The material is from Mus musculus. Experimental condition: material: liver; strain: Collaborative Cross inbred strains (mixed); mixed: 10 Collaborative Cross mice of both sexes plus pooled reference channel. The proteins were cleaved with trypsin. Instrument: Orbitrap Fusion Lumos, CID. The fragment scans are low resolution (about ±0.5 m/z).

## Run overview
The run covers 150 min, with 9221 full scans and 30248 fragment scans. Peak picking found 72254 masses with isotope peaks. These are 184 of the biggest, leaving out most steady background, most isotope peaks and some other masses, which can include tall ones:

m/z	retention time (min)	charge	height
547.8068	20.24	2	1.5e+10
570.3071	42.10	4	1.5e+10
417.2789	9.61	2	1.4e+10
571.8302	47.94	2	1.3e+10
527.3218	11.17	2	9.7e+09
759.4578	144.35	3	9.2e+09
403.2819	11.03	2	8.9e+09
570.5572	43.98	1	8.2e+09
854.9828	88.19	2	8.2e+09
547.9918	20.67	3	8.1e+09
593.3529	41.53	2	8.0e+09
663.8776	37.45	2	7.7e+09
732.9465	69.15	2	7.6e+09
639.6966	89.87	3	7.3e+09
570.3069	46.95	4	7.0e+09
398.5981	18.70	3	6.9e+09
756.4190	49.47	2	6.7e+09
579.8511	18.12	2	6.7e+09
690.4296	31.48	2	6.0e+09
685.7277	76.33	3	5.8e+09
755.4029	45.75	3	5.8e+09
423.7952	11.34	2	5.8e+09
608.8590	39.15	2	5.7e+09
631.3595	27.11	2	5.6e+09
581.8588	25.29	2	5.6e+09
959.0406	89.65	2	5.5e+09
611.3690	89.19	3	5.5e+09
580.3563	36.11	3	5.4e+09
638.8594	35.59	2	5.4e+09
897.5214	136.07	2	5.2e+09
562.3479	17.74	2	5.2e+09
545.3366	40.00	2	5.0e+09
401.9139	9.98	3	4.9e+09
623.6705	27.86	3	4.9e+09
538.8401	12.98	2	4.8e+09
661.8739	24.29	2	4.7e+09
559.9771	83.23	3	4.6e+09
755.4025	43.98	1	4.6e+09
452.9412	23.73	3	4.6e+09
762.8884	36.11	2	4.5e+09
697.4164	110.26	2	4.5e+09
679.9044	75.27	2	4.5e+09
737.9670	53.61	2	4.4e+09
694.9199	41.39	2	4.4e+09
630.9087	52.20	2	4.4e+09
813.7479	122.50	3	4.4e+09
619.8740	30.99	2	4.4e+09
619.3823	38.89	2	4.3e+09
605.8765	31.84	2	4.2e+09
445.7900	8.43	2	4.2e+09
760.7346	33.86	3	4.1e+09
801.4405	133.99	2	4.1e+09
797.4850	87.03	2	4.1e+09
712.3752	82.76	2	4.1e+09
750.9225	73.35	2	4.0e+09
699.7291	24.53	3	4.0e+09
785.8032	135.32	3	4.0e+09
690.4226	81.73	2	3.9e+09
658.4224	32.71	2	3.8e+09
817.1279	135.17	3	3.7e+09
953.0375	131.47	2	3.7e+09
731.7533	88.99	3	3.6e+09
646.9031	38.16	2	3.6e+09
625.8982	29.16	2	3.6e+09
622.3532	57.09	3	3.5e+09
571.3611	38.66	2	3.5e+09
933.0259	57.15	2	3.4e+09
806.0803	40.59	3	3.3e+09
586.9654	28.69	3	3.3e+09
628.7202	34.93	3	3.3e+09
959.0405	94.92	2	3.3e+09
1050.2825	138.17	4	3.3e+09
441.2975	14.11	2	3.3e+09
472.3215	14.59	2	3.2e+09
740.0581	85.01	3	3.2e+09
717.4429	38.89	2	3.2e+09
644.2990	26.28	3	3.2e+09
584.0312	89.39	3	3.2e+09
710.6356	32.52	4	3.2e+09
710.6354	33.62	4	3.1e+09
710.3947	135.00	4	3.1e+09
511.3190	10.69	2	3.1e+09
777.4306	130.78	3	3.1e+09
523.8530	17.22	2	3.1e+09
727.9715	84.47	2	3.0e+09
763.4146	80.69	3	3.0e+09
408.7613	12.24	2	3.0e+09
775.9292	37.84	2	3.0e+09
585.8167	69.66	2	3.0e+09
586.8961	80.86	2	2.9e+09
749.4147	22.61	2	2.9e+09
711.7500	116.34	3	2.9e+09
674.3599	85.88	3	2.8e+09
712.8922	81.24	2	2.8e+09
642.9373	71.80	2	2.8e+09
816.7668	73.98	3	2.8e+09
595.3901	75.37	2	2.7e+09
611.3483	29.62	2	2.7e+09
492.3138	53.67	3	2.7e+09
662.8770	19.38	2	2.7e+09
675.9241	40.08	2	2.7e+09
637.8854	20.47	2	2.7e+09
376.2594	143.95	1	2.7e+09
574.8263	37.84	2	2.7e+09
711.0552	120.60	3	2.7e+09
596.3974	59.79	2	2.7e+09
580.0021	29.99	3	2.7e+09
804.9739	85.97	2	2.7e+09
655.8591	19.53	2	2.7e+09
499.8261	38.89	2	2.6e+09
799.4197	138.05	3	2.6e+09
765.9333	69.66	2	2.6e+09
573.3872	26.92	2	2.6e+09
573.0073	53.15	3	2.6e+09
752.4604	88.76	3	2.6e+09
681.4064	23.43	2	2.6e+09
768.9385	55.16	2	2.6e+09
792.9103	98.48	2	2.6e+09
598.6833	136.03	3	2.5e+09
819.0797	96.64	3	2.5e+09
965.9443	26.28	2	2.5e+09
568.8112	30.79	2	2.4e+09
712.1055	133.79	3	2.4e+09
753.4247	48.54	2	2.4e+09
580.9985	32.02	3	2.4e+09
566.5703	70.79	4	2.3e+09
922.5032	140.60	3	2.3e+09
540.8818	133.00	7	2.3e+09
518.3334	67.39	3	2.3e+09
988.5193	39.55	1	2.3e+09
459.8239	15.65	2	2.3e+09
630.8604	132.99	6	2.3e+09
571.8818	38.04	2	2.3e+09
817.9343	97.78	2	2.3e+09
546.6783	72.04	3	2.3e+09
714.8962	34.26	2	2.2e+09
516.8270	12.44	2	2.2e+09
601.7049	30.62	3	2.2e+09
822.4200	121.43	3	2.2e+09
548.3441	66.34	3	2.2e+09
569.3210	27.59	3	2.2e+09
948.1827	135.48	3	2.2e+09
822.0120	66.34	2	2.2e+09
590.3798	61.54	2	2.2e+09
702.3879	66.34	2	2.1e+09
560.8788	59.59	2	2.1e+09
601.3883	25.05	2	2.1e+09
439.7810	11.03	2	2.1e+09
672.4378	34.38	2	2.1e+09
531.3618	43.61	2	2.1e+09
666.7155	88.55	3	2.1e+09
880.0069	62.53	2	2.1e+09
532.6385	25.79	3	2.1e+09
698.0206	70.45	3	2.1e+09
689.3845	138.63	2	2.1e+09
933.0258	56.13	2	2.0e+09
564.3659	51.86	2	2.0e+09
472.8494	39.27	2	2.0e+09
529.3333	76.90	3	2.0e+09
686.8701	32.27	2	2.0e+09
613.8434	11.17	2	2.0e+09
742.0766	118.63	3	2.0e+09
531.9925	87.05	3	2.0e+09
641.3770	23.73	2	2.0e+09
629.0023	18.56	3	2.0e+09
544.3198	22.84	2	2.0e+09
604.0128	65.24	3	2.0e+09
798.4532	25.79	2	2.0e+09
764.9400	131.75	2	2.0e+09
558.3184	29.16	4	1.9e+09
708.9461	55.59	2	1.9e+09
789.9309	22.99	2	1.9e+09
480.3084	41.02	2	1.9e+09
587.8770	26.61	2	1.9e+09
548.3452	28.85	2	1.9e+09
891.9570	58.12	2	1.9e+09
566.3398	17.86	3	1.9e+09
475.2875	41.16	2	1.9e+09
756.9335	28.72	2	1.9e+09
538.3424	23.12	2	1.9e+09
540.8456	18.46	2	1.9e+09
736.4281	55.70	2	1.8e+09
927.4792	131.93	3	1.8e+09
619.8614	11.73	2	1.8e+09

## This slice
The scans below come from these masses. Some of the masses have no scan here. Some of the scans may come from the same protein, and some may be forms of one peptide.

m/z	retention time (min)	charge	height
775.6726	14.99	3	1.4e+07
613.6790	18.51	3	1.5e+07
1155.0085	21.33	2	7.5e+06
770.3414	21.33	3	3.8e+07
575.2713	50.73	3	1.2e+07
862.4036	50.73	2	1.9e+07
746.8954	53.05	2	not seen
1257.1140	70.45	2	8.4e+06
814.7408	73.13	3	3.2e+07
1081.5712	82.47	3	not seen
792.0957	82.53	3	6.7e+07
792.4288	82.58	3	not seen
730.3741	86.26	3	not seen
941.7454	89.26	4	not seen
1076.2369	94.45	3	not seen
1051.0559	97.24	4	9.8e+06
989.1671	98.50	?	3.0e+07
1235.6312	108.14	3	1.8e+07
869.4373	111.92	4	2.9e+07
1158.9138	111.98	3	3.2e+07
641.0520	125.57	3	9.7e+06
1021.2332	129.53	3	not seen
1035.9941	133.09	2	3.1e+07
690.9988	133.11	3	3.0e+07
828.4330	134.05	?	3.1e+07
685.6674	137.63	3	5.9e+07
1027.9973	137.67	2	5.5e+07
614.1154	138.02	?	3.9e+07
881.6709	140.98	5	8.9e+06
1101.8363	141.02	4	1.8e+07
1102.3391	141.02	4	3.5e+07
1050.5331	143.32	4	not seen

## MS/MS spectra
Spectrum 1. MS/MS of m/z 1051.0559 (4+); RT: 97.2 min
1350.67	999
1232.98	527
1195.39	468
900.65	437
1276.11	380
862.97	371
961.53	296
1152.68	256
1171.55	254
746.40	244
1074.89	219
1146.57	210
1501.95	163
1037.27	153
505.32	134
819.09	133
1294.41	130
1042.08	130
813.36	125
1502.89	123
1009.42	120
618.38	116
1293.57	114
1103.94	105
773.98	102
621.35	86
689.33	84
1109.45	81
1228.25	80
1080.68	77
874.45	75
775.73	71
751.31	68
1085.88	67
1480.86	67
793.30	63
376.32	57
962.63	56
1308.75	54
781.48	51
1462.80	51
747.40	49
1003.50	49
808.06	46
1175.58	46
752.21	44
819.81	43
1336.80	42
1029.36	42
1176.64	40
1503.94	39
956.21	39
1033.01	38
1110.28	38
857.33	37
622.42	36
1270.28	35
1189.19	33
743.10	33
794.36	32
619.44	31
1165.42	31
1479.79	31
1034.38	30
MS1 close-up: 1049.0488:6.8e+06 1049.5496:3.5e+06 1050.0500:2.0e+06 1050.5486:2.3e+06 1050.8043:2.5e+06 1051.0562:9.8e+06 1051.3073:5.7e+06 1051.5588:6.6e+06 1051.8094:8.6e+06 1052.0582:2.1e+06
Ion assignments:
- 376.32: y1 +K(+229.16)
- 505.32: y2 +E
- 618.38: y3 +I
- 689.33: y4 +A
- 746.40: y5 +G
- 874.45: y6 +Q
- 961.53: y7 +S
- 1501.95: y12
- 808.06: y13^2+ +L
- 773.98: b12^2+
- 956.21: b16^2+
- 1228.25: b22^2+
- 819.09: b22^3+
- 1293.57: b23^2+ +M
- 862.97: b23^3+
- 1350.67: b24^2+ +L
- 900.65: b24^3+
- 1009.42: b27^3+ +PTQ
- 1195.39: b33^3+
- 1232.98: b34^3+ +I
- 1276.11: b35^3+ +E
- 1171.55: b21^2+ or b32^3+
- 619.44: y3 isotope
- 747.40: y5 isotope
- 962.63: y7 isotope
- 1502.89: y12 isotope
Suggested sequence: (+229.16)-VISHAISEHVEDAGVHSGDATLMLPTQTISQGAIEK(+229.16) as its M+1 isotope [90%]
Source protein: Carbamoyl-phosphate synthase [ammonia], mitochondrial (Cps1, Q8C196)

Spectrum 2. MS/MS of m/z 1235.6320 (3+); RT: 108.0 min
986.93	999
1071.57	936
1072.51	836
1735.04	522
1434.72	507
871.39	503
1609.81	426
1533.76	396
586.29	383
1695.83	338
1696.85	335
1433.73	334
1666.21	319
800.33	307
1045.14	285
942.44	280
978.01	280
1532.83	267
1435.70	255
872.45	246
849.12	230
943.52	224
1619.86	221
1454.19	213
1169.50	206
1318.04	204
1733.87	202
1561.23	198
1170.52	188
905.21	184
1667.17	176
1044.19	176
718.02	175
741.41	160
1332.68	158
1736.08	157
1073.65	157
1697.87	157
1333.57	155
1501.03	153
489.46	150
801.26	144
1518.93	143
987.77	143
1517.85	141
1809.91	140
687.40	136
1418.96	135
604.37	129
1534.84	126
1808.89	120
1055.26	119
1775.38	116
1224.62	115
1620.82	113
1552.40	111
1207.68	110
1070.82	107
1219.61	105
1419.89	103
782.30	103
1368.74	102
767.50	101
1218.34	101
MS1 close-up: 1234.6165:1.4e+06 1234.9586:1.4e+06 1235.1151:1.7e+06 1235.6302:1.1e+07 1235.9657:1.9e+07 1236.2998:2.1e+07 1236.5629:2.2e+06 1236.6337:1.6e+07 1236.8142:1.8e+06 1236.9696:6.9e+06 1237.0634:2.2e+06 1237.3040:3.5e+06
Ion assignments:
- 489.46: y2 +IK(+229.16)
- 604.37: y3 +D
- 741.41: y4 +H
- 1170.52: y8
- 1434.72: y10 +TY
- 718.02: y10^2+
- 1533.76: y11 +V
- 767.50: y11^2+
- 1696.85: y12 +Y
- 849.12: y12^2+
- 1809.91: y13 +L
- 986.93: y14^2+ +Y
- 1044.19: y15^2+ +N
- 1318.04: y20^2+
- 586.29: b3 +(+229.16)-QID
- 687.40: b4 +T
- 800.33: b5 +L
- 871.39: b6 +A
- 942.44: b7 +A
- 1071.57: b8 +E
- 1517.85: b12
- 978.01: y14-18^2+
- 801.26: b5 isotope
- 872.45: b6 isotope
- 1435.70: y10 isotope
- 1518.93: b12 isotope
- 1534.84: y11 isotope
- 1697.87: y12 isotope
Suggested sequence: (+229.16)-QIDTLAAEYPSVTNYLYVTYN(+0.98)GQEHDIK(+229.16) [80%]
Source protein: Carbamoyl-phosphate synthase [ammonia], mitochondrial (Cps1, Q8C196), if the peptide is right

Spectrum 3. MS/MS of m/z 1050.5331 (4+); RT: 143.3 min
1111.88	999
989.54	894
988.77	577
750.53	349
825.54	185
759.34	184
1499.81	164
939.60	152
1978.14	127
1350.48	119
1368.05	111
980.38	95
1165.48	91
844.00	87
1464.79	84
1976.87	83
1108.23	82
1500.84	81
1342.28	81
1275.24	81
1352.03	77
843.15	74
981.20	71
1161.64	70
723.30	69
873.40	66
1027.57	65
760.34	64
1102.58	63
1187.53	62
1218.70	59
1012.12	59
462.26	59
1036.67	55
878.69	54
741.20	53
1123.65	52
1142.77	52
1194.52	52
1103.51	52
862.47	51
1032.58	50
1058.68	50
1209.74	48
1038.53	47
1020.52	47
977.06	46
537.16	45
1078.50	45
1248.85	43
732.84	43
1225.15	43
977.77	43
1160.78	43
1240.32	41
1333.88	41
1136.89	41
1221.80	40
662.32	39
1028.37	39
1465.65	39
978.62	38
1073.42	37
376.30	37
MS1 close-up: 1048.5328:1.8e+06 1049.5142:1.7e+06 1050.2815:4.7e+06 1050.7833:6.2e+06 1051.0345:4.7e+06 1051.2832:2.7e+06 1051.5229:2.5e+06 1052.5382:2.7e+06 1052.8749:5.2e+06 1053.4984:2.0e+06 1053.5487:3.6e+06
Ion assignments:
- 759.34: y7
- 873.40: y8 +N
- 1058.68: y10 +GQ
- 1187.53: y11 +E
- 1499.81: y14 +PSQ
- 750.53: y14^2+
- 977.06: y18^2+
- 1027.57: y19^2+ +T
- 1111.88: y21^2+ +PA
- 1275.24: y24^2+ +NNV
- 1368.05: y26^2+ +NA
- 862.47: b6
- 1165.48: b9 +TSD
- 1464.79: b11 +WL
- 825.54: b13^2+ +NA
- 939.60: b15^2+ +NN
- 1976.87: b16 +V
- 1123.65: b19^2+ +PAT
- 1221.80: b21^2+ +PV
- 1350.48: b23^2+ +AW
- 1102.58: y21-18^2+
- 1032.58: b8-18
- 760.34: y7 isotope
- 1465.65: b11 isotope
- 1500.84: y14 isotope
Suggested sequence: (+229.16)-LFATEATSDWLNANNVPATPVAWPSQEGQNPSLSSIR as its M+1 isotope [90%]
Source protein: Carbamoyl-phosphate synthase [ammonia], mitochondrial (Cps1, Q8C196)

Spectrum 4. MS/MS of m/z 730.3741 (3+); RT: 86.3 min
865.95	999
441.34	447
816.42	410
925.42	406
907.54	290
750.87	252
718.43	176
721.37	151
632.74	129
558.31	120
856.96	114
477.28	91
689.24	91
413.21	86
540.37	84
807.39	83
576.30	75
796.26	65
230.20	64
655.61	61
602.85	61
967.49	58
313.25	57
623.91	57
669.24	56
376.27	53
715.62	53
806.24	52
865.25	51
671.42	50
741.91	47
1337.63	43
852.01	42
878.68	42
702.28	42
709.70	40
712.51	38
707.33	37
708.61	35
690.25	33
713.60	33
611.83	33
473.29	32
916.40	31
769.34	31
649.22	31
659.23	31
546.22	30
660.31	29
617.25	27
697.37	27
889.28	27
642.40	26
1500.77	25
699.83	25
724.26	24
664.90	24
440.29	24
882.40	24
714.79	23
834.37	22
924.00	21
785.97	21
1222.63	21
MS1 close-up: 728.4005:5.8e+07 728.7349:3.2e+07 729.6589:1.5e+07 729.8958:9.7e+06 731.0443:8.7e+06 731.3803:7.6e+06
Ion assignments:
- 376.27: y1 +K(+229.16)
- 230.20: y2^2+ +T(-18.01)
- 558.31: y3 +V
- 689.24: y4 +M
- 967.49: y6 +DY
- 632.74: y9^2+ +PSL
- 697.37: y10^2+ +E
- 649.22: b4
- 796.26: b5 +F
- 925.42: b6 +E
- 1222.63: b9 +PSL
- 611.83: b9^2+
- 1337.63: b10 +D
- 669.24: b10^2+
- 1500.77: b11 +Y
- 750.87: b11^2+
- 816.42: b12^2+ +M
- 865.95: b13^2+ +V
- 907.54: b14^2+ +T(-18.01)
- 441.34: y2-18
- 540.37: y3-18
- 671.42: y4-18
- 834.37: y5-18
- 546.22: b8-18^2+
- 602.85: b9-18^2+
- 741.91: b11-18^2+
- 807.39: b12-18^2+
- 856.96: b13-18^2+
- 690.25: y4 isotope
Suggested sequence: (+229.16)-TSAC(+57.02)FEPSLDYMVT(-18.01)K(+229.16) [80%]
Source protein: Carbamoyl-phosphate synthase [ammonia], mitochondrial (Cps1, Q8C196), if the peptide is right

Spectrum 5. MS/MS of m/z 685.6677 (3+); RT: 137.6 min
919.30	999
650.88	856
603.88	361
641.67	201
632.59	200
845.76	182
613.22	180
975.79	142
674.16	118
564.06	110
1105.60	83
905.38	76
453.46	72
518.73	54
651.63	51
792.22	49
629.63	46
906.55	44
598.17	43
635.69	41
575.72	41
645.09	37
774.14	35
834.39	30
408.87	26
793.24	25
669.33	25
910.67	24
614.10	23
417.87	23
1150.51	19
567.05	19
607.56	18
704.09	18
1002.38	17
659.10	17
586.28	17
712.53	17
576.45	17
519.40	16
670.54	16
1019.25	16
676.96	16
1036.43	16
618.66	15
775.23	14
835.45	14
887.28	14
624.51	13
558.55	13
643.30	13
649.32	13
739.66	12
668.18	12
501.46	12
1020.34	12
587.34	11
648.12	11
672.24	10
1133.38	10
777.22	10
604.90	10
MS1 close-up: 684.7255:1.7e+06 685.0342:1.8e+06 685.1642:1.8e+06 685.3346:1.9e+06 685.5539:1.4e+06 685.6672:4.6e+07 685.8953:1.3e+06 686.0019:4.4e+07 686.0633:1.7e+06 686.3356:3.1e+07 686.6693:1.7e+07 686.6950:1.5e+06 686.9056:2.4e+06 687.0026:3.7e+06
Ion assignments:
- 792.22: y6
- 834.39: b5
- 518.73: b7^2+ +AM
- 632.59: b9^2+ +NI
- 845.76: b12^2+ +C(+57.02)EH
- 919.30: b13^2+ +F
- 975.79: b14^2+ +L
- 774.14: y6-18
- 669.33: b4-18
- 775.23: y6-18 isotope
- 793.24: y6 isotope
- 835.45: b5 isotope
Suggested sequence: (+229.16)-NIETFAMNIC(+57.02)EHFLS [99%]
Source protein: Uricase (Uox, P25688)

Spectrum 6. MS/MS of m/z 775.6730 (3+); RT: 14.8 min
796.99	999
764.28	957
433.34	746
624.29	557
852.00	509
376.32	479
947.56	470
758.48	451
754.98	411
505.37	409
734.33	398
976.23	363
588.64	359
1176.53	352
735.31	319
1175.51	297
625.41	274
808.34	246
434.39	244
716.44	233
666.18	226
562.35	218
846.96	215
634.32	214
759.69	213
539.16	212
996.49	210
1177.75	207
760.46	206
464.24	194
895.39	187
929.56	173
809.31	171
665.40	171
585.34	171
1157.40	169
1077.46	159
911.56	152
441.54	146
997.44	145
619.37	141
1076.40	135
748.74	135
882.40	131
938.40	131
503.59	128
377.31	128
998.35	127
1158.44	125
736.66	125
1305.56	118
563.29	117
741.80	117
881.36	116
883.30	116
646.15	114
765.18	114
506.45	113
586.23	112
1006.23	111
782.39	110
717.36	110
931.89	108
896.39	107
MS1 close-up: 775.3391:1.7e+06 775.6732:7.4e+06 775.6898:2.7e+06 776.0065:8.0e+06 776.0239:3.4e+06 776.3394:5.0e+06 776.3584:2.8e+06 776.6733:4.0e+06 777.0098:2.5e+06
Ion assignments:
- 376.32: y1 +K(+229.16)
- 433.34: y2 +G
- 562.35: y3 +E
- 619.37: y4 +G
- 734.33: y5 +N(+0.98)
- 881.36: y6 +M(+15.99)
- 505.37: y7^2+ +Q
- 585.34: y8^2+ +C(+57.02)
- 665.40: y9^2+ +C(+57.02)
- 464.24: b2 +(+229.16)-SF
- 624.29: b3 +C(+57.02)
- 808.34: b5 +PS
- 895.39: b6 +S
- 996.49: b7 +T
- 882.40: b13^2+
- 377.31: y1 isotope
- 434.39: y2 isotope
- 625.41: b3 isotope
- 896.39: b6 isotope
- 997.44: b7 isotope
Suggested sequence: (+229.16)-SFC(+57.02)PSSTC(+57.02)C(+57.02)QM(+15.99)N(+0.98)GEGK(+229.16) [99%]
Source protein: Aldehyde oxidase 3 (Aox3, G3X982)

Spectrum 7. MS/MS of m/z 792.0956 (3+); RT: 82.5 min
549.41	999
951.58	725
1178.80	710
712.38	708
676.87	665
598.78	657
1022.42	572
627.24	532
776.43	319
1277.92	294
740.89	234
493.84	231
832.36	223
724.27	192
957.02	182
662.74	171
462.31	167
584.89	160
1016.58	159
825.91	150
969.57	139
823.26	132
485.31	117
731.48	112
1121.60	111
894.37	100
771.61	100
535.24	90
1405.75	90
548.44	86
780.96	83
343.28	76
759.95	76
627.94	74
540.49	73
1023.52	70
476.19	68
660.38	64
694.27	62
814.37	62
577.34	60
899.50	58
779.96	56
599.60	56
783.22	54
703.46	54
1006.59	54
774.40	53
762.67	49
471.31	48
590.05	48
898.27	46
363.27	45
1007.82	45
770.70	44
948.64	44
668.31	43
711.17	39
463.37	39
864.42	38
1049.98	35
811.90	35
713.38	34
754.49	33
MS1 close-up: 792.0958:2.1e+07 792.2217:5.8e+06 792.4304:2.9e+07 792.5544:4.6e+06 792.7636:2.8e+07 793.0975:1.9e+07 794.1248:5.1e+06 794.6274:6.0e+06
Ion assignments:
- 363.27: y3 +STR
- 462.31: y4 +V
- 577.34: y5 +D
- 724.27: y6 +F
- 823.26: y7 +V
- 894.37: y8 +A
- 951.58: y9 +G
- 1022.42: y10 +A
- 1121.60: y11 +V
- 1178.80: y12 +G
- 590.05: y12^2+
- 1277.92: y13 +V
- 1405.75: y14 +Q
- 1016.58: y20^2+
- 343.28: b1 +(+229.16)-L
- 660.38: b4 +PGY
- 731.48: b5 +A
- 832.36: b6 +T
- 969.57: b7 +H
- 485.31: b7^2+
- 549.41: b8^2+ +Q
- 598.78: b9^2+ +V
- 627.24: b10^2+ +G
- 676.87: b11^2+ +V
- 712.38: b12^2+ +A
- 740.89: b13^2+ +G
- 776.43: b14^2+ +A
- 825.91: b15^2+ +V
- 899.50: b16^2+ +F
- 957.02: b17^2+ +D
- 1006.59: b18^2+ +V
- 463.37: y4 isotope
- 1023.52: y10 isotope
Suggested sequence: (+229.16)-LPGYATHQVGVAGAVFDVSTR [99%]
Source protein: Nucleoside diphosphate-linked moiety X motif 6 (Nudt6, Q8CH40)

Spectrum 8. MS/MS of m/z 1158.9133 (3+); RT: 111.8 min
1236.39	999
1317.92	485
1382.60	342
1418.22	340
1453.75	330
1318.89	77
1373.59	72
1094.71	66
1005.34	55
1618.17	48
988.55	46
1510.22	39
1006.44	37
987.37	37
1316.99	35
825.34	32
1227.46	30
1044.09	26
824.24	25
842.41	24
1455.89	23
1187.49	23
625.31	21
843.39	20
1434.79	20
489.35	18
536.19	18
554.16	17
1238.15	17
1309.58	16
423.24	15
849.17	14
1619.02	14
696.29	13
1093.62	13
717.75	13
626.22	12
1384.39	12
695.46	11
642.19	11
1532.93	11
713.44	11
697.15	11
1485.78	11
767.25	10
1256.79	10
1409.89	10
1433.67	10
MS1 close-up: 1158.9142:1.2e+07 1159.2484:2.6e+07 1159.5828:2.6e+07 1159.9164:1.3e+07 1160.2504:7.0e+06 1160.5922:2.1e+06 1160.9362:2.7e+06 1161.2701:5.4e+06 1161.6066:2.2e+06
Ion assignments:
- 1187.49: y18^2+
- 1316.99: y20^2+ +YP
- 842.41: b8
- 1005.34: b9 +Y
- 625.31: b6-17
- 987.37: b9-18
- 988.55: b9-17
- 1006.44: b9 isotope
Suggested sequence: QIDTLAAEYPSVTNYLYVTYNGQEHDIK(+229.16) [90%]
Source protein: Carbamoyl-phosphate synthase [ammonia], mitochondrial (Cps1, Q8C196)

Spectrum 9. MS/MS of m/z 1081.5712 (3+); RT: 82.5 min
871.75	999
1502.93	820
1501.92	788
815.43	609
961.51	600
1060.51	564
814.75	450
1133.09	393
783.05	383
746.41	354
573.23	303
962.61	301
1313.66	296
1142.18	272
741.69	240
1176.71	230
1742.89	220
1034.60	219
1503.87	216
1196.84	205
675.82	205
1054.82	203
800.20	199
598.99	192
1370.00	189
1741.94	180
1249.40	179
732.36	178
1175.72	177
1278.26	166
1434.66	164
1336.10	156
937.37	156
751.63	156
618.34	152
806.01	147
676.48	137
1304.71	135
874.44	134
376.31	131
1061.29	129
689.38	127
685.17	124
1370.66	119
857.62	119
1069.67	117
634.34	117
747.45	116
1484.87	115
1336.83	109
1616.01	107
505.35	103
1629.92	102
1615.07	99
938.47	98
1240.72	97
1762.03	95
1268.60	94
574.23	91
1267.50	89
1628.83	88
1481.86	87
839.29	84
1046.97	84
Ion assignments:
- 376.31: y1 +K(+229.16)
- 505.35: y2 +E
- 618.34: y3 +I
- 689.38: y4 +A
- 746.41: y5 +G
- 874.44: y6 +Q
- 961.51: y7 +S
- 1175.72: y9 +TI
- 1501.92: y12 +PTQ
- 751.63: y12^2+
- 1615.07: y13 +L
- 1762.03: y14 +M(+15.99)
- 1336.10: y24^2+
- 573.23: b3 +(+229.16)-VED
- 800.20: b6 +AGV
- 937.37: b7 +H
- 598.99: b10^2+ +SGD
- 1267.50: b11 +A
- 634.34: b11^2+
- 685.17: b12^2+ +T
- 1481.86: b13 +L
- 741.69: b13^2+
- 1628.83: b14 +M(+15.99)
- 814.75: b14^2+
- 1741.94: b15 +L
- 871.75: b15^2+
- 1034.60: b18^2+ +PTQ
- 1370.00: b25^2+
- 1434.66: b26^2+ +E
- 1484.87: y12-17
- 732.36: b13-18^2+
- 806.01: b14-18^2+
- 1268.60: b23-18^2+
- 574.23: b3 isotope
- 747.45: y5 isotope
- 938.47: b7 isotope
- 962.61: y7 isotope
- 1502.93: y12 isotope
- 1616.01: y13 isotope
- 1629.92: b14 isotope
- 1742.89: b15 isotope
Suggested sequence: (+229.16)-VEDAGVHSGDATLM(+15.99)LPTQTISQGAIEK(+229.16) [99%]
Source protein: Carbamoyl-phosphate synthase [ammonia], mitochondrial (Cps1, Q8C196)

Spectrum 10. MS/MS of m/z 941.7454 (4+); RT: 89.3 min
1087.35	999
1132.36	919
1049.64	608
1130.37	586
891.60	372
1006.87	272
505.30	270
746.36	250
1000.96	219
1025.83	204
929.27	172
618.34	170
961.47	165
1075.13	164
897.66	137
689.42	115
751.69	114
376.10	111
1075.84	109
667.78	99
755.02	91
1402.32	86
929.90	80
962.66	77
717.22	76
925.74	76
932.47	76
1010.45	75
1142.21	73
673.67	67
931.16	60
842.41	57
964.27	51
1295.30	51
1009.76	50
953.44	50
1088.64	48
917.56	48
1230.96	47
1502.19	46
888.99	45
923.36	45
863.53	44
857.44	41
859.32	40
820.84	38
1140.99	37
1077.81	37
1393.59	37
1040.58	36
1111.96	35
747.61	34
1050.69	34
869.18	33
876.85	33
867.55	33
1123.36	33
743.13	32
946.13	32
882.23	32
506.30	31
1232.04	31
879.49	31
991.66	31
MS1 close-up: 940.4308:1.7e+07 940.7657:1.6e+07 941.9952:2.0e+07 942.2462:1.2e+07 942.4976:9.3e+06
Relative to scan 9, the neutral mass is about 521.26 Da heavier. Recurring here: scan 9's y1, y2, y3, y4, y5, y7 and y12^2+. Shifted by that mass, divided by the ion's charge: that scan's b14^2+ to 1075.84 (b19^2+ here), b15^2+ to 1132.36 (b20^2+ here), b18^2+ to 1295.30 (b23^2+ here).
Ion assignments:
- 376.10: y1 +K(+229.16)
- 505.30: y2 +E
- 618.34: y3 +I
- 689.42: y4 +A
- 746.36: y5 +G
- 961.47: y7 +SQ
- 751.69: y12^2+
- 867.55: b15^2+
- 953.44: b17^2+ +AT
- 1075.84: b19^2+ +LM
- 1132.36: b20^2+ +L
- 755.02: b20^3+
- 1295.30: b23^2+ +PTQ
- 897.66: b24^3+ +T
- 1402.32: b25^2+ +I
- 1025.83: b28^3+ +SQG
- 1049.64: b29^3+ +A
- 1087.35: b30^3+ +I
- 1130.37: b31^3+ +E
- 857.44: y6-17
- 1000.96: b18-18^2+ or b27-18^3+
- 1006.87: b27^3+ or y17-18^2+
- 506.30: y2 isotope
- 962.66: y7 isotope
Suggested sequence: (+229.16)-AISEHVEDAGVHSGDATLMLPTQTISQGAIEK(+229.16) [99%]
Source protein: Carbamoyl-phosphate synthase [ammonia], mitochondrial (Cps1, Q8C196)

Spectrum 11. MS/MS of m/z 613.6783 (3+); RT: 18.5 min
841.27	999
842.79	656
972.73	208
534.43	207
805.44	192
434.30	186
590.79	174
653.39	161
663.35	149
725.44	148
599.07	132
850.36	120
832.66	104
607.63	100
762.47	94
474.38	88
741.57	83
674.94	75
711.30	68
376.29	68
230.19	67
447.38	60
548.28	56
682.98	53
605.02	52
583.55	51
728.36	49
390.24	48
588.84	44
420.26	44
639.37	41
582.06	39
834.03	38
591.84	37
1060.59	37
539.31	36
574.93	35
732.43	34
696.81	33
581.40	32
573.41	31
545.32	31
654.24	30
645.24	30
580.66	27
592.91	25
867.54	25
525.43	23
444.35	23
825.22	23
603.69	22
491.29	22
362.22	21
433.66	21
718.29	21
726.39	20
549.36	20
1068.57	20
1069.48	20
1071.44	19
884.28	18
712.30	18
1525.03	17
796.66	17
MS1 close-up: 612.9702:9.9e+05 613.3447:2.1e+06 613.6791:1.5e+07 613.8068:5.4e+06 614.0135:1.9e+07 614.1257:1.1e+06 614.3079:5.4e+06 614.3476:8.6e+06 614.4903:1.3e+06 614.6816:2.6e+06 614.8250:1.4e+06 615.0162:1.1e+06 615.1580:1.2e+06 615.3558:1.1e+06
Ion assignments:
- 376.29: y1 +K(+229.16)
- 447.38: y2 +A
- 534.43: y3 +S
- 663.35: y4 +E
- 762.47: y5 +V
- 972.73: y7 +PI
- 674.94: y10^2+ +GYR
- 725.44: y11^2+ +T
- 390.24: b1 +(+229.16)-C(+57.02)
- 491.29: b2 +T
- 548.28: b3 +G
- 711.30: b4 +Y
- 867.54: b5 +R
- 434.30: b5^2+
- 539.31: b7^2+ +PI
- 588.84: b8^2+ +V
- 653.39: b9^2+ +E
- 696.81: b10^2+ +S
- 732.43: b11^2+ +A
- 850.36: b5-17
- 1060.59: b7-17
- 362.22: a1
- 607.63: parent-18^3+
- 549.36: b3 isotope
- 712.30: b4 isotope
Suggested sequence: (+229.16)-C(+57.02)TGYRPIVESAK(+229.16) [99%]
Source protein: Aldehyde oxidase 3 (Aox3, G3X982)

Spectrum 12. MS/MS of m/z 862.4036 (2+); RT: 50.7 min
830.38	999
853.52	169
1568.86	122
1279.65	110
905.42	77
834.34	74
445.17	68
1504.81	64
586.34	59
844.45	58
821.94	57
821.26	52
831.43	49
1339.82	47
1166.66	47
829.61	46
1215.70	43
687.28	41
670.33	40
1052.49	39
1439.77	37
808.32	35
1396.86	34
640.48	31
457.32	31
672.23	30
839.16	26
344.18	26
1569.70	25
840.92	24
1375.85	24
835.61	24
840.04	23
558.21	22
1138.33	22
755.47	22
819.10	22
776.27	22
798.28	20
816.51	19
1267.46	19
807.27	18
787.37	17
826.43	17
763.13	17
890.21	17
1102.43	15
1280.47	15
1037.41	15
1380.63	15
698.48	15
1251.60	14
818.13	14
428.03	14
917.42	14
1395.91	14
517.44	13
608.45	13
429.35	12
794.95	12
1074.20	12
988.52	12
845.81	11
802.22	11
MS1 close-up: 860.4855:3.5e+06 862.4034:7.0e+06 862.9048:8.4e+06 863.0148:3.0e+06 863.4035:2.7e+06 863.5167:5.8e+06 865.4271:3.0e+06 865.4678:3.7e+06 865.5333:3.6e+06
Ion assignments:
- 445.17: y3 +C(+57.02)EH
- 558.21: y4 +I
- 672.23: y5 +N
- 1138.33: y9
- 344.18: b1 +(+229.16)-N
- 457.32: b2 +I
- 586.34: b3 +E
- 687.28: b4 +T
- 834.34: b5 +F
- 905.42: b6 +A
- 1052.49: b7 +M(+15.99)
- 1166.66: b8 +N
- 1279.65: b9 +I
- 1439.77: b10 +C(+57.02)
- 1568.86: b11 +E
- 670.33: b4-17
- 853.52: parent-18^2+
- 1280.47: b9 isotope
- 1569.70: b11 isotope
Suggested sequence: (+229.16)-NIETFAM(+15.99)NIC(+57.02)EH [99%]
Source protein: Uricase (Uox, P25688)

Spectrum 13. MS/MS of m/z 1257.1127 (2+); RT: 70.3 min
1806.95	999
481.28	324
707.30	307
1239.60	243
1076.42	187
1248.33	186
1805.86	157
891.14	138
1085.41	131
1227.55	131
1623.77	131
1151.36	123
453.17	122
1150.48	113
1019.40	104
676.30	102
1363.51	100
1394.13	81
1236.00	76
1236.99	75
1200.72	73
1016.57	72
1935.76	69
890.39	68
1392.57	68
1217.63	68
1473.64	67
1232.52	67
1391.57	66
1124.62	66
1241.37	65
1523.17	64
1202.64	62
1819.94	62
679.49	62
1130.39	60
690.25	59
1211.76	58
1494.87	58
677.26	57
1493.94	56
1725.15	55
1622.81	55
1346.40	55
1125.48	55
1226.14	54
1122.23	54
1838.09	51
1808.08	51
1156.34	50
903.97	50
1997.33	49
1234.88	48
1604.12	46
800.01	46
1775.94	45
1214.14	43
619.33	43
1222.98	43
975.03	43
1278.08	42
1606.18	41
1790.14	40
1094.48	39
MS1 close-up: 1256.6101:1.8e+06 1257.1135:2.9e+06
Ion assignments:
- 619.33: y5
- 676.30: y6 +G
- 890.39: y8 +TL
- 1019.40: y9 +E
- 1150.48: y10 +M
- 1391.57: y12 +QI
- 1805.86: y16
- 1016.57: y18^2+ +PE
- 1085.41: y19^2+ +H
- 481.28: b2 +(+229.16)-NH
- 707.30: b4 +PE
- 1622.81: b12
- 690.25: b4-17
- 1232.52: b9-17
- 1819.94: b14-17
- 453.17: a2
- 1076.42: y19-18^2+ or y19-17^2+
- 1248.33: parent-17^2+
- 677.26: y6 isotope
- 1392.57: y12 isotope
Suggested sequence: (+229.16)-NHPEPSTEQIMETLGGNLC(+57.02)R as its M+1 isotope [90%]; else (+229.16)-NHPEPSTEQ(+0.98)IMETLGGNLC(+57.02)R [5%]
The 1 Da shift has two readings: isotope or deamidation.
Source protein: Aldehyde oxidase 3 (Aox3, G3X982)

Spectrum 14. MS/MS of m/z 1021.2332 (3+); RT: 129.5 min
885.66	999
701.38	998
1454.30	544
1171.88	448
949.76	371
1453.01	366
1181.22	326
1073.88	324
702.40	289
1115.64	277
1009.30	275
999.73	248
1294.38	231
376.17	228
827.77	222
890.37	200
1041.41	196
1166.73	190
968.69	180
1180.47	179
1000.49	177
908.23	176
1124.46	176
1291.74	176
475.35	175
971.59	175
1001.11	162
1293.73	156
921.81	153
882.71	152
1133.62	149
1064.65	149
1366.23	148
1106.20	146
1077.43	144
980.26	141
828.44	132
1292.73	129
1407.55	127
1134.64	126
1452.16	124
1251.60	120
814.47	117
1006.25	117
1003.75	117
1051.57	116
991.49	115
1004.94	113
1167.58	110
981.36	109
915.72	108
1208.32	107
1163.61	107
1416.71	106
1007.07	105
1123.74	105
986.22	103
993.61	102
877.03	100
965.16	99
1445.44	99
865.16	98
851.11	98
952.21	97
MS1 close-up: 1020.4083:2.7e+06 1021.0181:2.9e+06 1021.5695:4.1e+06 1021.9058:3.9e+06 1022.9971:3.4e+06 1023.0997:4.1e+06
Ion assignments:
- 376.17: y1 +K(+229.16)
- 475.35: y2 +V
- 701.38: y4 +PE
- 814.47: y5 +L
- 915.72: y6 +T
- 1163.61: y8 +FT
- 1407.55: y10 +DQ(+0.98)
- 1041.41: y14^2+
- 1106.20: y15^2+ +E
- 1208.32: y17^2+ +GF
- 1251.60: y18^2+ +S
- 1366.23: y20^2+ +TQ
- 980.26: b7
- 827.77: b11^2+
- 885.66: b12^2+ +D
- 949.76: b13^2+ +Q(+0.98)
- 1073.88: b15^2+ +FT
- 1124.46: b16^2+ +T
- 1181.22: b17^2+ +L
- 1294.38: b19^2+ +PE
- 1115.64: b16-18^2+
- 702.40: y4 isotope
- 981.36: b7 isotope
Suggested sequence: (+229.16)-TTQSGFEGFLK(+229.16)DQ(+0.98)FTTLPEVK(+229.16) [90%]; else (+229.16)-TTQSGFEGFLK(+229.16)DQFTTLPEVK(+229.16) as its M+1 isotope [5%]
The 1 Da shift has two readings: isotope or deamidation.
Source protein: Uricase (Uox, P25688)

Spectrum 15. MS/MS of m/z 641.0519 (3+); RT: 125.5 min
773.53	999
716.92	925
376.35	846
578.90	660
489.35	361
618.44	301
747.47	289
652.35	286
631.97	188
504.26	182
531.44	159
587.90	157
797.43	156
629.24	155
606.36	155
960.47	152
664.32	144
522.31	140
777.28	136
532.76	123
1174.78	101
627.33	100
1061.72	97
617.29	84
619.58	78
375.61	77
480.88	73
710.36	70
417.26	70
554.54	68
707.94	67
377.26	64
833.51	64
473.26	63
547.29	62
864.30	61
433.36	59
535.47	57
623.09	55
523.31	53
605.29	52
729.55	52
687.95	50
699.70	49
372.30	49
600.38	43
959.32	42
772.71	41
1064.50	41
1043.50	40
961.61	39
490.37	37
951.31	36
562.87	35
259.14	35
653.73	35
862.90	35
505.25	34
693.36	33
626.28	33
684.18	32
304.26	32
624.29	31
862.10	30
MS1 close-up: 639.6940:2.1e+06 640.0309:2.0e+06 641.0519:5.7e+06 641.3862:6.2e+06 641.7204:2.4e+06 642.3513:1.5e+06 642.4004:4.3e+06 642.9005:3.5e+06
Ion assignments:
- 376.35: y1 +K(+229.16)
- 489.35: y2 +L
- 618.44: y3 +E
- 747.47: y4 +E
- 562.87: y7^2+ +YTL
- 627.33: b4
- 797.43: b6 +GL
- 960.47: b7 +Y
- 480.88: b7^2+
- 1061.72: b8 +T
- 531.44: b8^2+
- 1174.78: b9 +L
- 587.90: b9^2+
- 652.35: b10^2+ +E
- 716.92: b11^2+ +E
- 773.53: b12^2+ +L
- 600.38: y3-18
- 729.55: y4-18
- 522.31: b8-18^2+
- 578.90: b9-18^2+
- 377.26: y1 isotope
- 490.37: y2 isotope
Suggested sequence: (+229.16)-VQGLGLYTLEELK(+229.16) [99%]
Source protein: Aldehyde oxidase 3 (Aox3, G3X982)

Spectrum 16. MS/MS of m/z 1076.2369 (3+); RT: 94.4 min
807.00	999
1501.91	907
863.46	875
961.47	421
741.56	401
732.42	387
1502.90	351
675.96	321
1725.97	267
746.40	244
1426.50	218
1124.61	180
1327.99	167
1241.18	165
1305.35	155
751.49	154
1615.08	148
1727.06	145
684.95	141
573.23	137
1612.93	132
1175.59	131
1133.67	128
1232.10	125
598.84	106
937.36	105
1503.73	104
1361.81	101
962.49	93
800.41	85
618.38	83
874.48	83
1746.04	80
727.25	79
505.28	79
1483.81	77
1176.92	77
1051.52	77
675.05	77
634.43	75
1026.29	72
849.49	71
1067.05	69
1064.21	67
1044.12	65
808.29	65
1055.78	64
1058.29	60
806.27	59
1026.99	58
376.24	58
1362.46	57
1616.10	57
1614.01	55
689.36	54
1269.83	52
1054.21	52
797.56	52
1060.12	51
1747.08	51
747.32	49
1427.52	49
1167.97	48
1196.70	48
Compared with scan 9, this peptide measures about 16.00 Da lighter. The peaks in common include that scan's y4, y5, y6, y7, y9, y12, y12^2+ and y13. Shifted by that mass, divided by the ion's charge: that scan's b14 to 1612.93, b14^2+ to 807.00, b15 to 1725.97, b15^2+ to 863.46, b25^2+ to 1361.81.
Ion assignments:
- 376.24: y1 +K(+229.16)
- 505.28: y2 +E
- 618.38: y3 +I
- 689.36: y4 +A
- 746.40: y5 +G
- 874.48: y6 +Q
- 961.47: y7 +S
- 1175.59: y9 +TI
- 1501.91: y12 +PTQ
- 751.49: y12^2+
- 1615.08: y13 +L
- 808.29: y13^2+
- 1746.04: y14 +M
- 1327.99: y24^2+
- 573.23: b3 +(+229.16)-VED
- 800.41: b6 +AGV
- 937.36: b7 +H
- 1196.70: b10 +SGD
- 598.84: b10^2+
- 634.43: b11^2+ +A
- 684.95: b12^2+ +T
- 741.56: b13^2+ +L
- 1612.93: b14 +M
- 807.00: b14^2+
- 1725.97: b15 +L
- 863.46: b15^2+
- 1133.67: b20^2+
- 1241.18: b22^2+ +SQ
- 1269.83: b23^2+ +G
- 1305.35: b24^2+ +A
- 1361.81: b25^2+ +I
- 1426.50: b26^2+ +E
- 1483.81: y12-18
- 732.42: b13-18^2+
- 1124.61: b20-18^2+
- 1232.10: b22-18^2+
- 747.32: y5 isotope
- 1502.90: y12 isotope
- 1614.01: b14 isotope
- 1616.10: y13 isotope
- 1727.06: b15 isotope
- 1747.08: y14 isotope
Suggested sequence: (+229.16)-VEDAGVHSGDATLMLPTQTISQGAIEK(+229.16) [99%]
Source protein: Carbamoyl-phosphate synthase [ammonia], mitochondrial (Cps1, Q8C196)

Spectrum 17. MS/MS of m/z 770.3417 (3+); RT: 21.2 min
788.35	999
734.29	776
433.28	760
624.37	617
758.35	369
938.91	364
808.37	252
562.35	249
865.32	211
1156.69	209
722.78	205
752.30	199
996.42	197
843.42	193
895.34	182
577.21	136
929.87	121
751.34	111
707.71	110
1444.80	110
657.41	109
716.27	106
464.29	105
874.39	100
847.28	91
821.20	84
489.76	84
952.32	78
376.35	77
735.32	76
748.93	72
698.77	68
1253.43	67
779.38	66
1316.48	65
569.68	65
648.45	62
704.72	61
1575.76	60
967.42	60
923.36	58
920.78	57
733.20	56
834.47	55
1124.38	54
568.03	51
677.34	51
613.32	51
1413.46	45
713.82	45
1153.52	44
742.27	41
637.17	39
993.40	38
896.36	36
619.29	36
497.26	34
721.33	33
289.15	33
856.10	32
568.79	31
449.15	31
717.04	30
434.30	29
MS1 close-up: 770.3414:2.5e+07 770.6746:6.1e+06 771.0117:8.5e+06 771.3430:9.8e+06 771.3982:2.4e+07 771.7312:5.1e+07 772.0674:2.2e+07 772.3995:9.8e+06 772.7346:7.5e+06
Relative to scan 6, this peptide measures about 15.99 Da lighter. Recurring here: scan 6's b5, b6, b7, y1, y2, y3, y4 and y5. Shifted by that mass, divided by the ion's charge: that scan's b13^2+ to 874.39, y6 to 865.32, y7^2+ to 497.26, y8^2+ to 577.21, y9^2+ to 657.41.
Ion assignments:
- 376.35: y1 +K(+229.16)
- 433.28: y2 +G
- 562.35: y3 +E
- 619.29: y4 +G
- 734.29: y5 +N(+0.98)
- 865.32: y6 +M
- 993.40: y7 +Q
- 497.26: y7^2+
- 1153.52: y8 +C(+57.02)
- 577.21: y8^2+
- 657.41: y9^2+ +C(+57.02)
- 707.71: y10^2+ +T
- 751.34: y11^2+ +S
- 843.42: y13^2+ +PS
- 923.36: y14^2+ +C(+57.02)
- 464.29: b2 +(+229.16)-SF
- 624.37: b3 +C(+57.02)
- 721.33: b4 +P
- 808.37: b5 +S
- 895.34: b6 +S
- 996.42: b7 +T
- 1156.69: b8 +C(+57.02)
- 1316.48: b9 +C(+57.02)
- 1444.80: b10 +Q
- 722.78: b10^2+
- 1575.76: b11 +M
- 788.35: b11^2+
- 874.39: b13^2+ +N(+0.98)G
- 938.91: b14^2+ +E
- 967.42: b15^2+ +G
- 716.27: y5-18
- 847.28: y6-18
- 648.45: y9-18^2+
- 698.77: y10-18^2+
- 742.27: y11-18^2+
- 834.47: y13-18^2+
- 713.82: b10-18^2+
- 779.38: b11-18^2+
- 929.87: b14-18^2+
- 289.15: a1
- 434.30: y2 isotope
- 735.32: y5 isotope
- 896.36: b6 isotope
Suggested sequence: (+229.16)-SFC(+57.02)PSSTC(+57.02)C(+57.02)QMN(+0.98)GEGK(+229.16) [98%]
Source protein: Aldehyde oxidase 3 (Aox3, G3X982)

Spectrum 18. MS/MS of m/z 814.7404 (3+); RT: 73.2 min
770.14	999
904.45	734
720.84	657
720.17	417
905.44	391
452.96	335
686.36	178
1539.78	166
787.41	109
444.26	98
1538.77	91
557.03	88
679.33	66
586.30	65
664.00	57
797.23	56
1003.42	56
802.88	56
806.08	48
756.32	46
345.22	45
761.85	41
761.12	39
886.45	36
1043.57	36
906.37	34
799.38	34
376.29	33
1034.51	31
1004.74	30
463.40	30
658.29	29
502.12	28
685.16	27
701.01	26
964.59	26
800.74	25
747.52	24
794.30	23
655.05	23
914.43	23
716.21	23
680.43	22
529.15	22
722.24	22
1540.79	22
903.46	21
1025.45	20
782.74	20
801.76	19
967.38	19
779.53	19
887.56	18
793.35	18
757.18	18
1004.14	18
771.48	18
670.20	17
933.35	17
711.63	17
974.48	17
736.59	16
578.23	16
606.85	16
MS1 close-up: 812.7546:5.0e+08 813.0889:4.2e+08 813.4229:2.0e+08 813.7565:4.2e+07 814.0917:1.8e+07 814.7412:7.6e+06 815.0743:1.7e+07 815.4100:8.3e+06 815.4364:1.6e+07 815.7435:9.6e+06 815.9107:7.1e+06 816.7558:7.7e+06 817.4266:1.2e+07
Ion assignments:
- 376.29: y1 +K(+229.16)
- 463.40: y2 +S
- 679.33: y4 +TD
- 904.45: y6 +PQ
- 452.96: y6^2+
- 1003.42: y7 +V
- 664.00: b9^2+
- 720.17: b10^2+ +L
- 1538.77: b11 +V
- 770.14: b11^2+
- 886.45: y6-18
- 680.43: y4 isotope
- 887.56: y6-18 isotope
- 905.44: y6 isotope
Suggested sequence: (+229.16)-MAC(+57.02)EDQFTNLVPQTDSK(+229.16) [99%]
Source protein: Aldehyde oxidase 3 (Aox3, G3X982)

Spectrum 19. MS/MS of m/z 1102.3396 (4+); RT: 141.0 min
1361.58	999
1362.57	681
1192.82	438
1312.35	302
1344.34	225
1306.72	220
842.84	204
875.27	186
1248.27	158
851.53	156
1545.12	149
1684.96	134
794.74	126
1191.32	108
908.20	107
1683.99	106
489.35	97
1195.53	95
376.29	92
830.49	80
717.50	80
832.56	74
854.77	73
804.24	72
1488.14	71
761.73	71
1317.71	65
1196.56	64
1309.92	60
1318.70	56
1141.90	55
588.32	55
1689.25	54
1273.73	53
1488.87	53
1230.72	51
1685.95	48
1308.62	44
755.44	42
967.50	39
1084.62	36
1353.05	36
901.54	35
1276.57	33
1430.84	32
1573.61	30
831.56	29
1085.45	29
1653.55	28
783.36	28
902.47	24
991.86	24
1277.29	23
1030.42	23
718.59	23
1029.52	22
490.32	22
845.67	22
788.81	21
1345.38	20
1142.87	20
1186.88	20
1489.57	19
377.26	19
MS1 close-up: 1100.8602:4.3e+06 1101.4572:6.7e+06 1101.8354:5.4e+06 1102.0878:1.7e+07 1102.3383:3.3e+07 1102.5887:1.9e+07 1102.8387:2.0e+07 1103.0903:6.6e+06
Ion assignments:
- 376.29: y1 +K(+229.16)
- 489.35: y2 +L
- 588.32: y3 +V
- 717.50: y4 +E
- 830.49: y5 +L
- 901.54: y6 +A
- 1029.52: y7 +Q
- 1317.71: y10 +GC(+57.02)A
- 1430.84: y11 +L
- 1683.99: y14 +PGV
- 842.84: y14^2+
- 1306.72: y36^3+
- 1191.32: b20^2+
- 1248.27: b21^2+ +L
- 1276.57: b22^2+ +G
- 1312.35: b23^2+ +A
- 1361.58: b24^2+ +V
- 1545.12: b28^2+
- 377.26: y1 isotope
- 490.32: y2 isotope
- 718.59: y4 isotope
- 831.56: y5 isotope
- 902.47: y6 isotope
- 1318.70: y10 isotope
- 1684.96: y14 isotope
Suggested sequence: (+229.16)-C(+57.02)VFPRPPPPETVTN(+0.98)C(+57.02)ADGGVLGAVPGVLGC(+57.02)AQALEVLK(+229.16) as its M+1 isotope [60%]; else (+229.16)-C(+57.02)VFPRPPPPETVTNC(+57.02)ADGGVLGAVPGVLGC(+57.02)AQALEVLK(+229.16) as its M+2 isotope [30%]
The 1 Da shift has two readings: isotope or deamidation.
Source protein: Adenylyltransferase and sulfurtransferase MOCS3 (Mocs3, A2BDX3)

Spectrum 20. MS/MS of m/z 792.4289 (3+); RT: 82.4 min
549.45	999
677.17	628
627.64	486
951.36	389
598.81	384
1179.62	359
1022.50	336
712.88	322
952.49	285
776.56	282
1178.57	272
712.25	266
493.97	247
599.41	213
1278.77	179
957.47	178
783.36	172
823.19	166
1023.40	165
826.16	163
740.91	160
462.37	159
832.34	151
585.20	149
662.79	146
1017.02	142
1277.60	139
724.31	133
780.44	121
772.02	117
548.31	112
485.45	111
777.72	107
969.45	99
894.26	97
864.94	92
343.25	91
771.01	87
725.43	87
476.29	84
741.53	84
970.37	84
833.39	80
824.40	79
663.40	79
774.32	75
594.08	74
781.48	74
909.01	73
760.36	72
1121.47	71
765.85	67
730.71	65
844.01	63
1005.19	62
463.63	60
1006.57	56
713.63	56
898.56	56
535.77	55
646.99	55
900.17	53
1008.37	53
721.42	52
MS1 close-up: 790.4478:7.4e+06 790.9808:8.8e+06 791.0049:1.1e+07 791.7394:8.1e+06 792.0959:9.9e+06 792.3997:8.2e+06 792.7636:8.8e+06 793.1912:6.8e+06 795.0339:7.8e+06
Ion assignments:
- 462.37: y4
- 724.31: y6 +FD
- 823.19: y7 +V
- 894.26: y8 +A
- 951.36: y9 +G
- 1022.50: y10 +A
- 1121.47: y11 +V
- 1178.57: y12 +G
- 1277.60: y13 +V
- 772.02: y15^2+ +HQ
- 343.25: b1 +(+229.16)-L
- 832.34: b6
- 969.45: b7 +H
- 485.45: b7^2+
- 549.45: b8^2+ +Q
- 598.81: b9^2+ +V
- 627.64: b10^2+ +G
- 677.17: b11^2+ +V
- 712.88: b12^2+ +A
- 740.91: b13^2+ +G
- 776.56: b14^2+ +A
- 826.16: b15^2+ +V
- 957.47: b17^2+ +FD
- 1006.57: b18^2+ +V
- 1179.62: b9-17
- 476.29: y9^2+ or b7-18^2+
- 833.39: b6 isotope
- 952.49: y9 isotope
- 1023.40: y10 isotope
Suggested sequence: (+229.16)-LPGYATHQVGVAGAVFDVSTR as its M+1 isotope [99%]
Source protein: Nucleoside diphosphate-linked moiety X motif 6 (Nudt6, Q8CH40)

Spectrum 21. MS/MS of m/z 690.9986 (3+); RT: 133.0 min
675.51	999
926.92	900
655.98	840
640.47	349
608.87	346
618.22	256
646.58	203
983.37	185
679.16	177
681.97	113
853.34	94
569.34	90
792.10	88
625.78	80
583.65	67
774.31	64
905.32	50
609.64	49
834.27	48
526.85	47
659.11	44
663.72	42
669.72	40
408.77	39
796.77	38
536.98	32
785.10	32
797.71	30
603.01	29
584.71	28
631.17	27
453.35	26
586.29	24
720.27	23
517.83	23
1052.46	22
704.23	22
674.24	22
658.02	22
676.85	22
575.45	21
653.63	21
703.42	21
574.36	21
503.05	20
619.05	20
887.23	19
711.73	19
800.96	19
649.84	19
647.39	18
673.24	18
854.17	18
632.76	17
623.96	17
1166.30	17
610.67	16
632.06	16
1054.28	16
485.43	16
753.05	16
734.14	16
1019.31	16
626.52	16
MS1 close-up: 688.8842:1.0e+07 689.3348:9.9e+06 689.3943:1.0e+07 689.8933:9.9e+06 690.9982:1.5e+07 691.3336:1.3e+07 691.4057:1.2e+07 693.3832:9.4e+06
Against scan 5, the neutral mass is about 15.99 Da heavier. Shared peaks include scan 5's b5 and y6. Shifted by that mass, divided by the ion's charge: scan 5's b7^2+ to 526.85, b9^2+ to 640.47, b12^2+ to 853.34, b13^2+ to 926.92, b14^2+ to 983.37.
Ion assignments:
- 503.05: y4
- 792.10: y6 +C(+57.02)E
- 586.29: b3 +(+229.16)-NIE
- 834.27: b5 +TF
- 1052.46: b7 +AM(+15.99)
- 526.85: b7^2+
- 640.47: b9^2+ +NI
- 720.27: b10^2+ +C(+57.02)
- 853.34: b12^2+ +EH
- 926.92: b13^2+ +F
- 983.37: b14^2+ +L
- 569.34: b3-17 or b12^3+
Suggested sequence: (+229.16)-NIETFAM(+15.99)NIC(+57.02)EHFLS [99%]
Source protein: Uricase (Uox, P25688)

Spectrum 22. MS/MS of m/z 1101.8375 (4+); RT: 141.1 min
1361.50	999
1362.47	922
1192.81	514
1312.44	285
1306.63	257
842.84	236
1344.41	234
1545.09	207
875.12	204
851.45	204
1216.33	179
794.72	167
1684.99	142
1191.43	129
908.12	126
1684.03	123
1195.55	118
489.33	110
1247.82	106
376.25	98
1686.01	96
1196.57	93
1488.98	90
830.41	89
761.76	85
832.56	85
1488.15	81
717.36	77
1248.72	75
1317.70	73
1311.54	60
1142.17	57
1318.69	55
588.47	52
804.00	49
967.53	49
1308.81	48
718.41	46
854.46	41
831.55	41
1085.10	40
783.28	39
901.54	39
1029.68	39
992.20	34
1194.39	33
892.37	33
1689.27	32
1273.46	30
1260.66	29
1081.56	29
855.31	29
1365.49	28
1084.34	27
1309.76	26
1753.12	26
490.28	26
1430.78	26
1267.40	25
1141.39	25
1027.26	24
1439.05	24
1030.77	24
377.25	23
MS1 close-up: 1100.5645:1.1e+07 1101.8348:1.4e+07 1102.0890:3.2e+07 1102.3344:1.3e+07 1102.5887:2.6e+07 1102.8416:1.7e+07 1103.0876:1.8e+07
Ion assignments:
- 376.25: y1 +K(+229.16)
- 588.47: y3 +VL
- 717.36: y4 +E
- 830.41: y5 +L
- 901.54: y6 +A
- 1029.68: y7 +Q
- 1317.70: y10 +GC(+57.02)A
- 1430.78: y11 +L
- 1684.03: y14 +PGV
- 842.84: y14^2+
- 804.00: b12^2+
- 854.46: b13^2+ +T
- 1027.26: b16^2+ +NC(+57.02)A
- 1141.39: b19^2+ +DGG
- 1191.43: b20^2+ +V
- 1247.82: b21^2+ +L
- 1311.54: b23^2+ +GA
- 1361.50: b24^2+ +V
- 1488.15: b27^2+ +PGV
- 489.33: y2 or b2
- 377.25: y1 isotope
- 718.41: y4 isotope
- 831.55: y5 isotope
- 1030.77: y7 isotope
- 1318.69: y10 isotope
- 1684.99: y14 isotope
Suggested sequence: (+229.16)-C(+57.02)VFPRPPPPETVTNC(+57.02)ADGGVLGAVPGVLGC(+57.02)AQALEVLK(+229.16) [99%]
Source protein: Adenylyltransferase and sulfurtransferase MOCS3 (Mocs3, A2BDX3)

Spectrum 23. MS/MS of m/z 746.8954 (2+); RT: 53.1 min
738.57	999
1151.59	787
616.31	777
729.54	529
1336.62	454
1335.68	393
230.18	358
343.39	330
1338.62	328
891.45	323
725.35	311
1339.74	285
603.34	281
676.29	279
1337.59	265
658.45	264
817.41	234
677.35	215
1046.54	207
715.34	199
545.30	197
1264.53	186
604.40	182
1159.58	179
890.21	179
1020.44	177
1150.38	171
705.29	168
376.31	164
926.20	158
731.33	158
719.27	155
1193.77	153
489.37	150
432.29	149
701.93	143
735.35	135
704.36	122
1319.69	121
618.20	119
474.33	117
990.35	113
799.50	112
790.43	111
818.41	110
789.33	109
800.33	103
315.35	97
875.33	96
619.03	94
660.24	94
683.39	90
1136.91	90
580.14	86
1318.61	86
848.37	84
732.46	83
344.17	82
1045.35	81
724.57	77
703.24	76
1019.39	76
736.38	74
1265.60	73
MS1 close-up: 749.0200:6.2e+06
Ion assignments:
- 676.29: y6
- 789.33: y7 +L
- 1019.39: y9 +ET
- 1150.38: y10 +M
- 343.39: b1 +(+229.16)-I
- 474.33: b2 +M
- 603.34: b3 +E
- 704.36: b4 +T
- 817.41: b5 +L
- 1318.61: b10
- 545.30: y4-17
- 799.50: b5-18
- 315.35: a1
- 818.41: b5 isotope
Suggested sequence: (+229.16)-IMETLGGNLC(+57.02)R [99%]
Source protein: Aldehyde oxidase 3 (Aox3, G3X982)

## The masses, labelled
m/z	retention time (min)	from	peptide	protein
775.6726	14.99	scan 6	(+229.16)-SFC(+57.02)PSSTC(+57.02)C(+57.02)QM(+15.99)N(+0.98)GEGK(+229.16)	Aox3
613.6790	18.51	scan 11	(+229.16)-C(+57.02)TGYRPIVESAK(+229.16)	Aox3
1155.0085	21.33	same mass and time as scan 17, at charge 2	(+229.16)-SFC(+57.02)PSSTC(+57.02)C(+57.02)QMN(+0.98)GEGK(+229.16)	Aox3
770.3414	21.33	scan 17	(+229.16)-SFC(+57.02)PSSTC(+57.02)C(+57.02)QMN(+0.98)GEGK(+229.16)	Aox3
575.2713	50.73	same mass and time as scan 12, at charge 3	(+229.16)-NIETFAM(+15.99)NIC(+57.02)EH	Uox
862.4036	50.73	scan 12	(+229.16)-NIETFAM(+15.99)NIC(+57.02)EH	Uox
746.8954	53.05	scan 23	(+229.16)-IMETLGGNLC(+57.02)R	Aox3
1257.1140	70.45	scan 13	(+229.16)-NHPEPSTEQIMETLGGNLC(+57.02)R as its M+1 isotope	Aox3
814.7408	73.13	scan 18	(+229.16)-MAC(+57.02)EDQFTNLVPQTDSK(+229.16)	Aox3
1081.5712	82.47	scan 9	(+229.16)-VEDAGVHSGDATLM(+15.99)LPTQTISQGAIEK(+229.16)	Cps1
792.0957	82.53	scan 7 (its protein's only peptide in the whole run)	(+229.16)-LPGYATHQVGVAGAVFDVSTR	Nudt6 (rests on one peptide)
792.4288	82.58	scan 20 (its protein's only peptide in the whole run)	(+229.16)-LPGYATHQVGVAGAVFDVSTR as its M+1 isotope	Nudt6 (rests on one peptide)
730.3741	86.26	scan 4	(+229.16)-TSAC(+57.02)FEPSLDYMVT(-18.01)K(+229.16) (uncertain)	Cps1, if the peptide is right
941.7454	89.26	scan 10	(+229.16)-AISEHVEDAGVHSGDATLMLPTQTISQGAIEK(+229.16)	Cps1
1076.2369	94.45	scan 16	(+229.16)-VEDAGVHSGDATLMLPTQTISQGAIEK(+229.16)	Cps1
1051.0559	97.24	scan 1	(+229.16)-VISHAISEHVEDAGVHSGDATLMLPTQTISQGAIEK(+229.16) as its M+1 isotope	Cps1
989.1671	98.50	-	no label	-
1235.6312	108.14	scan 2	(+229.16)-QIDTLAAEYPSVTNYLYVTYN(+0.98)GQEHDIK(+229.16) (uncertain)	Cps1, if the peptide is right
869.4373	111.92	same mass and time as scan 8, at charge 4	QIDTLAAEYPSVTNYLYVTYNGQEHDIK(+229.16)	Cps1
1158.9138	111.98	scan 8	QIDTLAAEYPSVTNYLYVTYNGQEHDIK(+229.16)	Cps1
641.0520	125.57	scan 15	(+229.16)-VQGLGLYTLEELK(+229.16)	Aox3
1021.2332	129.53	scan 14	(+229.16)-TTQSGFEGFLK(+229.16)DQ(+0.98)FTTLPEVK(+229.16)	Uox
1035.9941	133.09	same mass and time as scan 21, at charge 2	(+229.16)-NIETFAM(+15.99)NIC(+57.02)EHFLS	Uox
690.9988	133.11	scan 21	(+229.16)-NIETFAM(+15.99)NIC(+57.02)EHFLS	Uox
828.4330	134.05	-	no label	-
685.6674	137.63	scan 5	(+229.16)-NIETFAMNIC(+57.02)EHFLS	Uox
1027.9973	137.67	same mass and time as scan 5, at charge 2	(+229.16)-NIETFAMNIC(+57.02)EHFLS	Uox
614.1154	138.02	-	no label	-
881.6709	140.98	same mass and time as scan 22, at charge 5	(+229.16)-C(+57.02)VFPRPPPPETVTNC(+57.02)ADGGVLGAVPGVLGC(+57.02)AQALEVLK(+229.16)	Mocs3
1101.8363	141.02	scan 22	(+229.16)-C(+57.02)VFPRPPPPETVTNC(+57.02)ADGGVLGAVPGVLGC(+57.02)AQALEVLK(+229.16)	Mocs3
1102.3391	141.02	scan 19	(+229.16)-C(+57.02)VFPRPPPPETVTN(+0.98)C(+57.02)ADGGVLGAVPGVLGC(+57.02)AQALEVLK(+229.16) as its M+1 isotope (uncertain)	Mocs3
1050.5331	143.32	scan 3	(+229.16)-LFATEATSDWLNANNVPATPVAWPSQEGQNPSLSSIR as its M+1 isotope	Cps1

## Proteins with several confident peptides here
- Scans 1, 3, 8, 9, 10 and 16: 5 peptides of Carbamoyl-phosphate synthase [ammonia], mitochondrial (Cps1, Q8C196). These scans cover residues 943-970, 1187-1222 and 1388-1424 of its 1500 residues. Scans 2 and 4 may belong here too.
- Scans 5, 12, 14 and 21: 3 peptides of Uricase (Uox, P25688). These scans cover residues 86-100 and 165-185 of its 303 residues.
- Scans 6, 11, 13, 15, 17, 18 and 23: 6 peptides of Aldehyde oxidase 3 (Aox3, G3X982). These scans cover residues 134-181, 1205-1217 and 1309-1325 of its 1335 residues.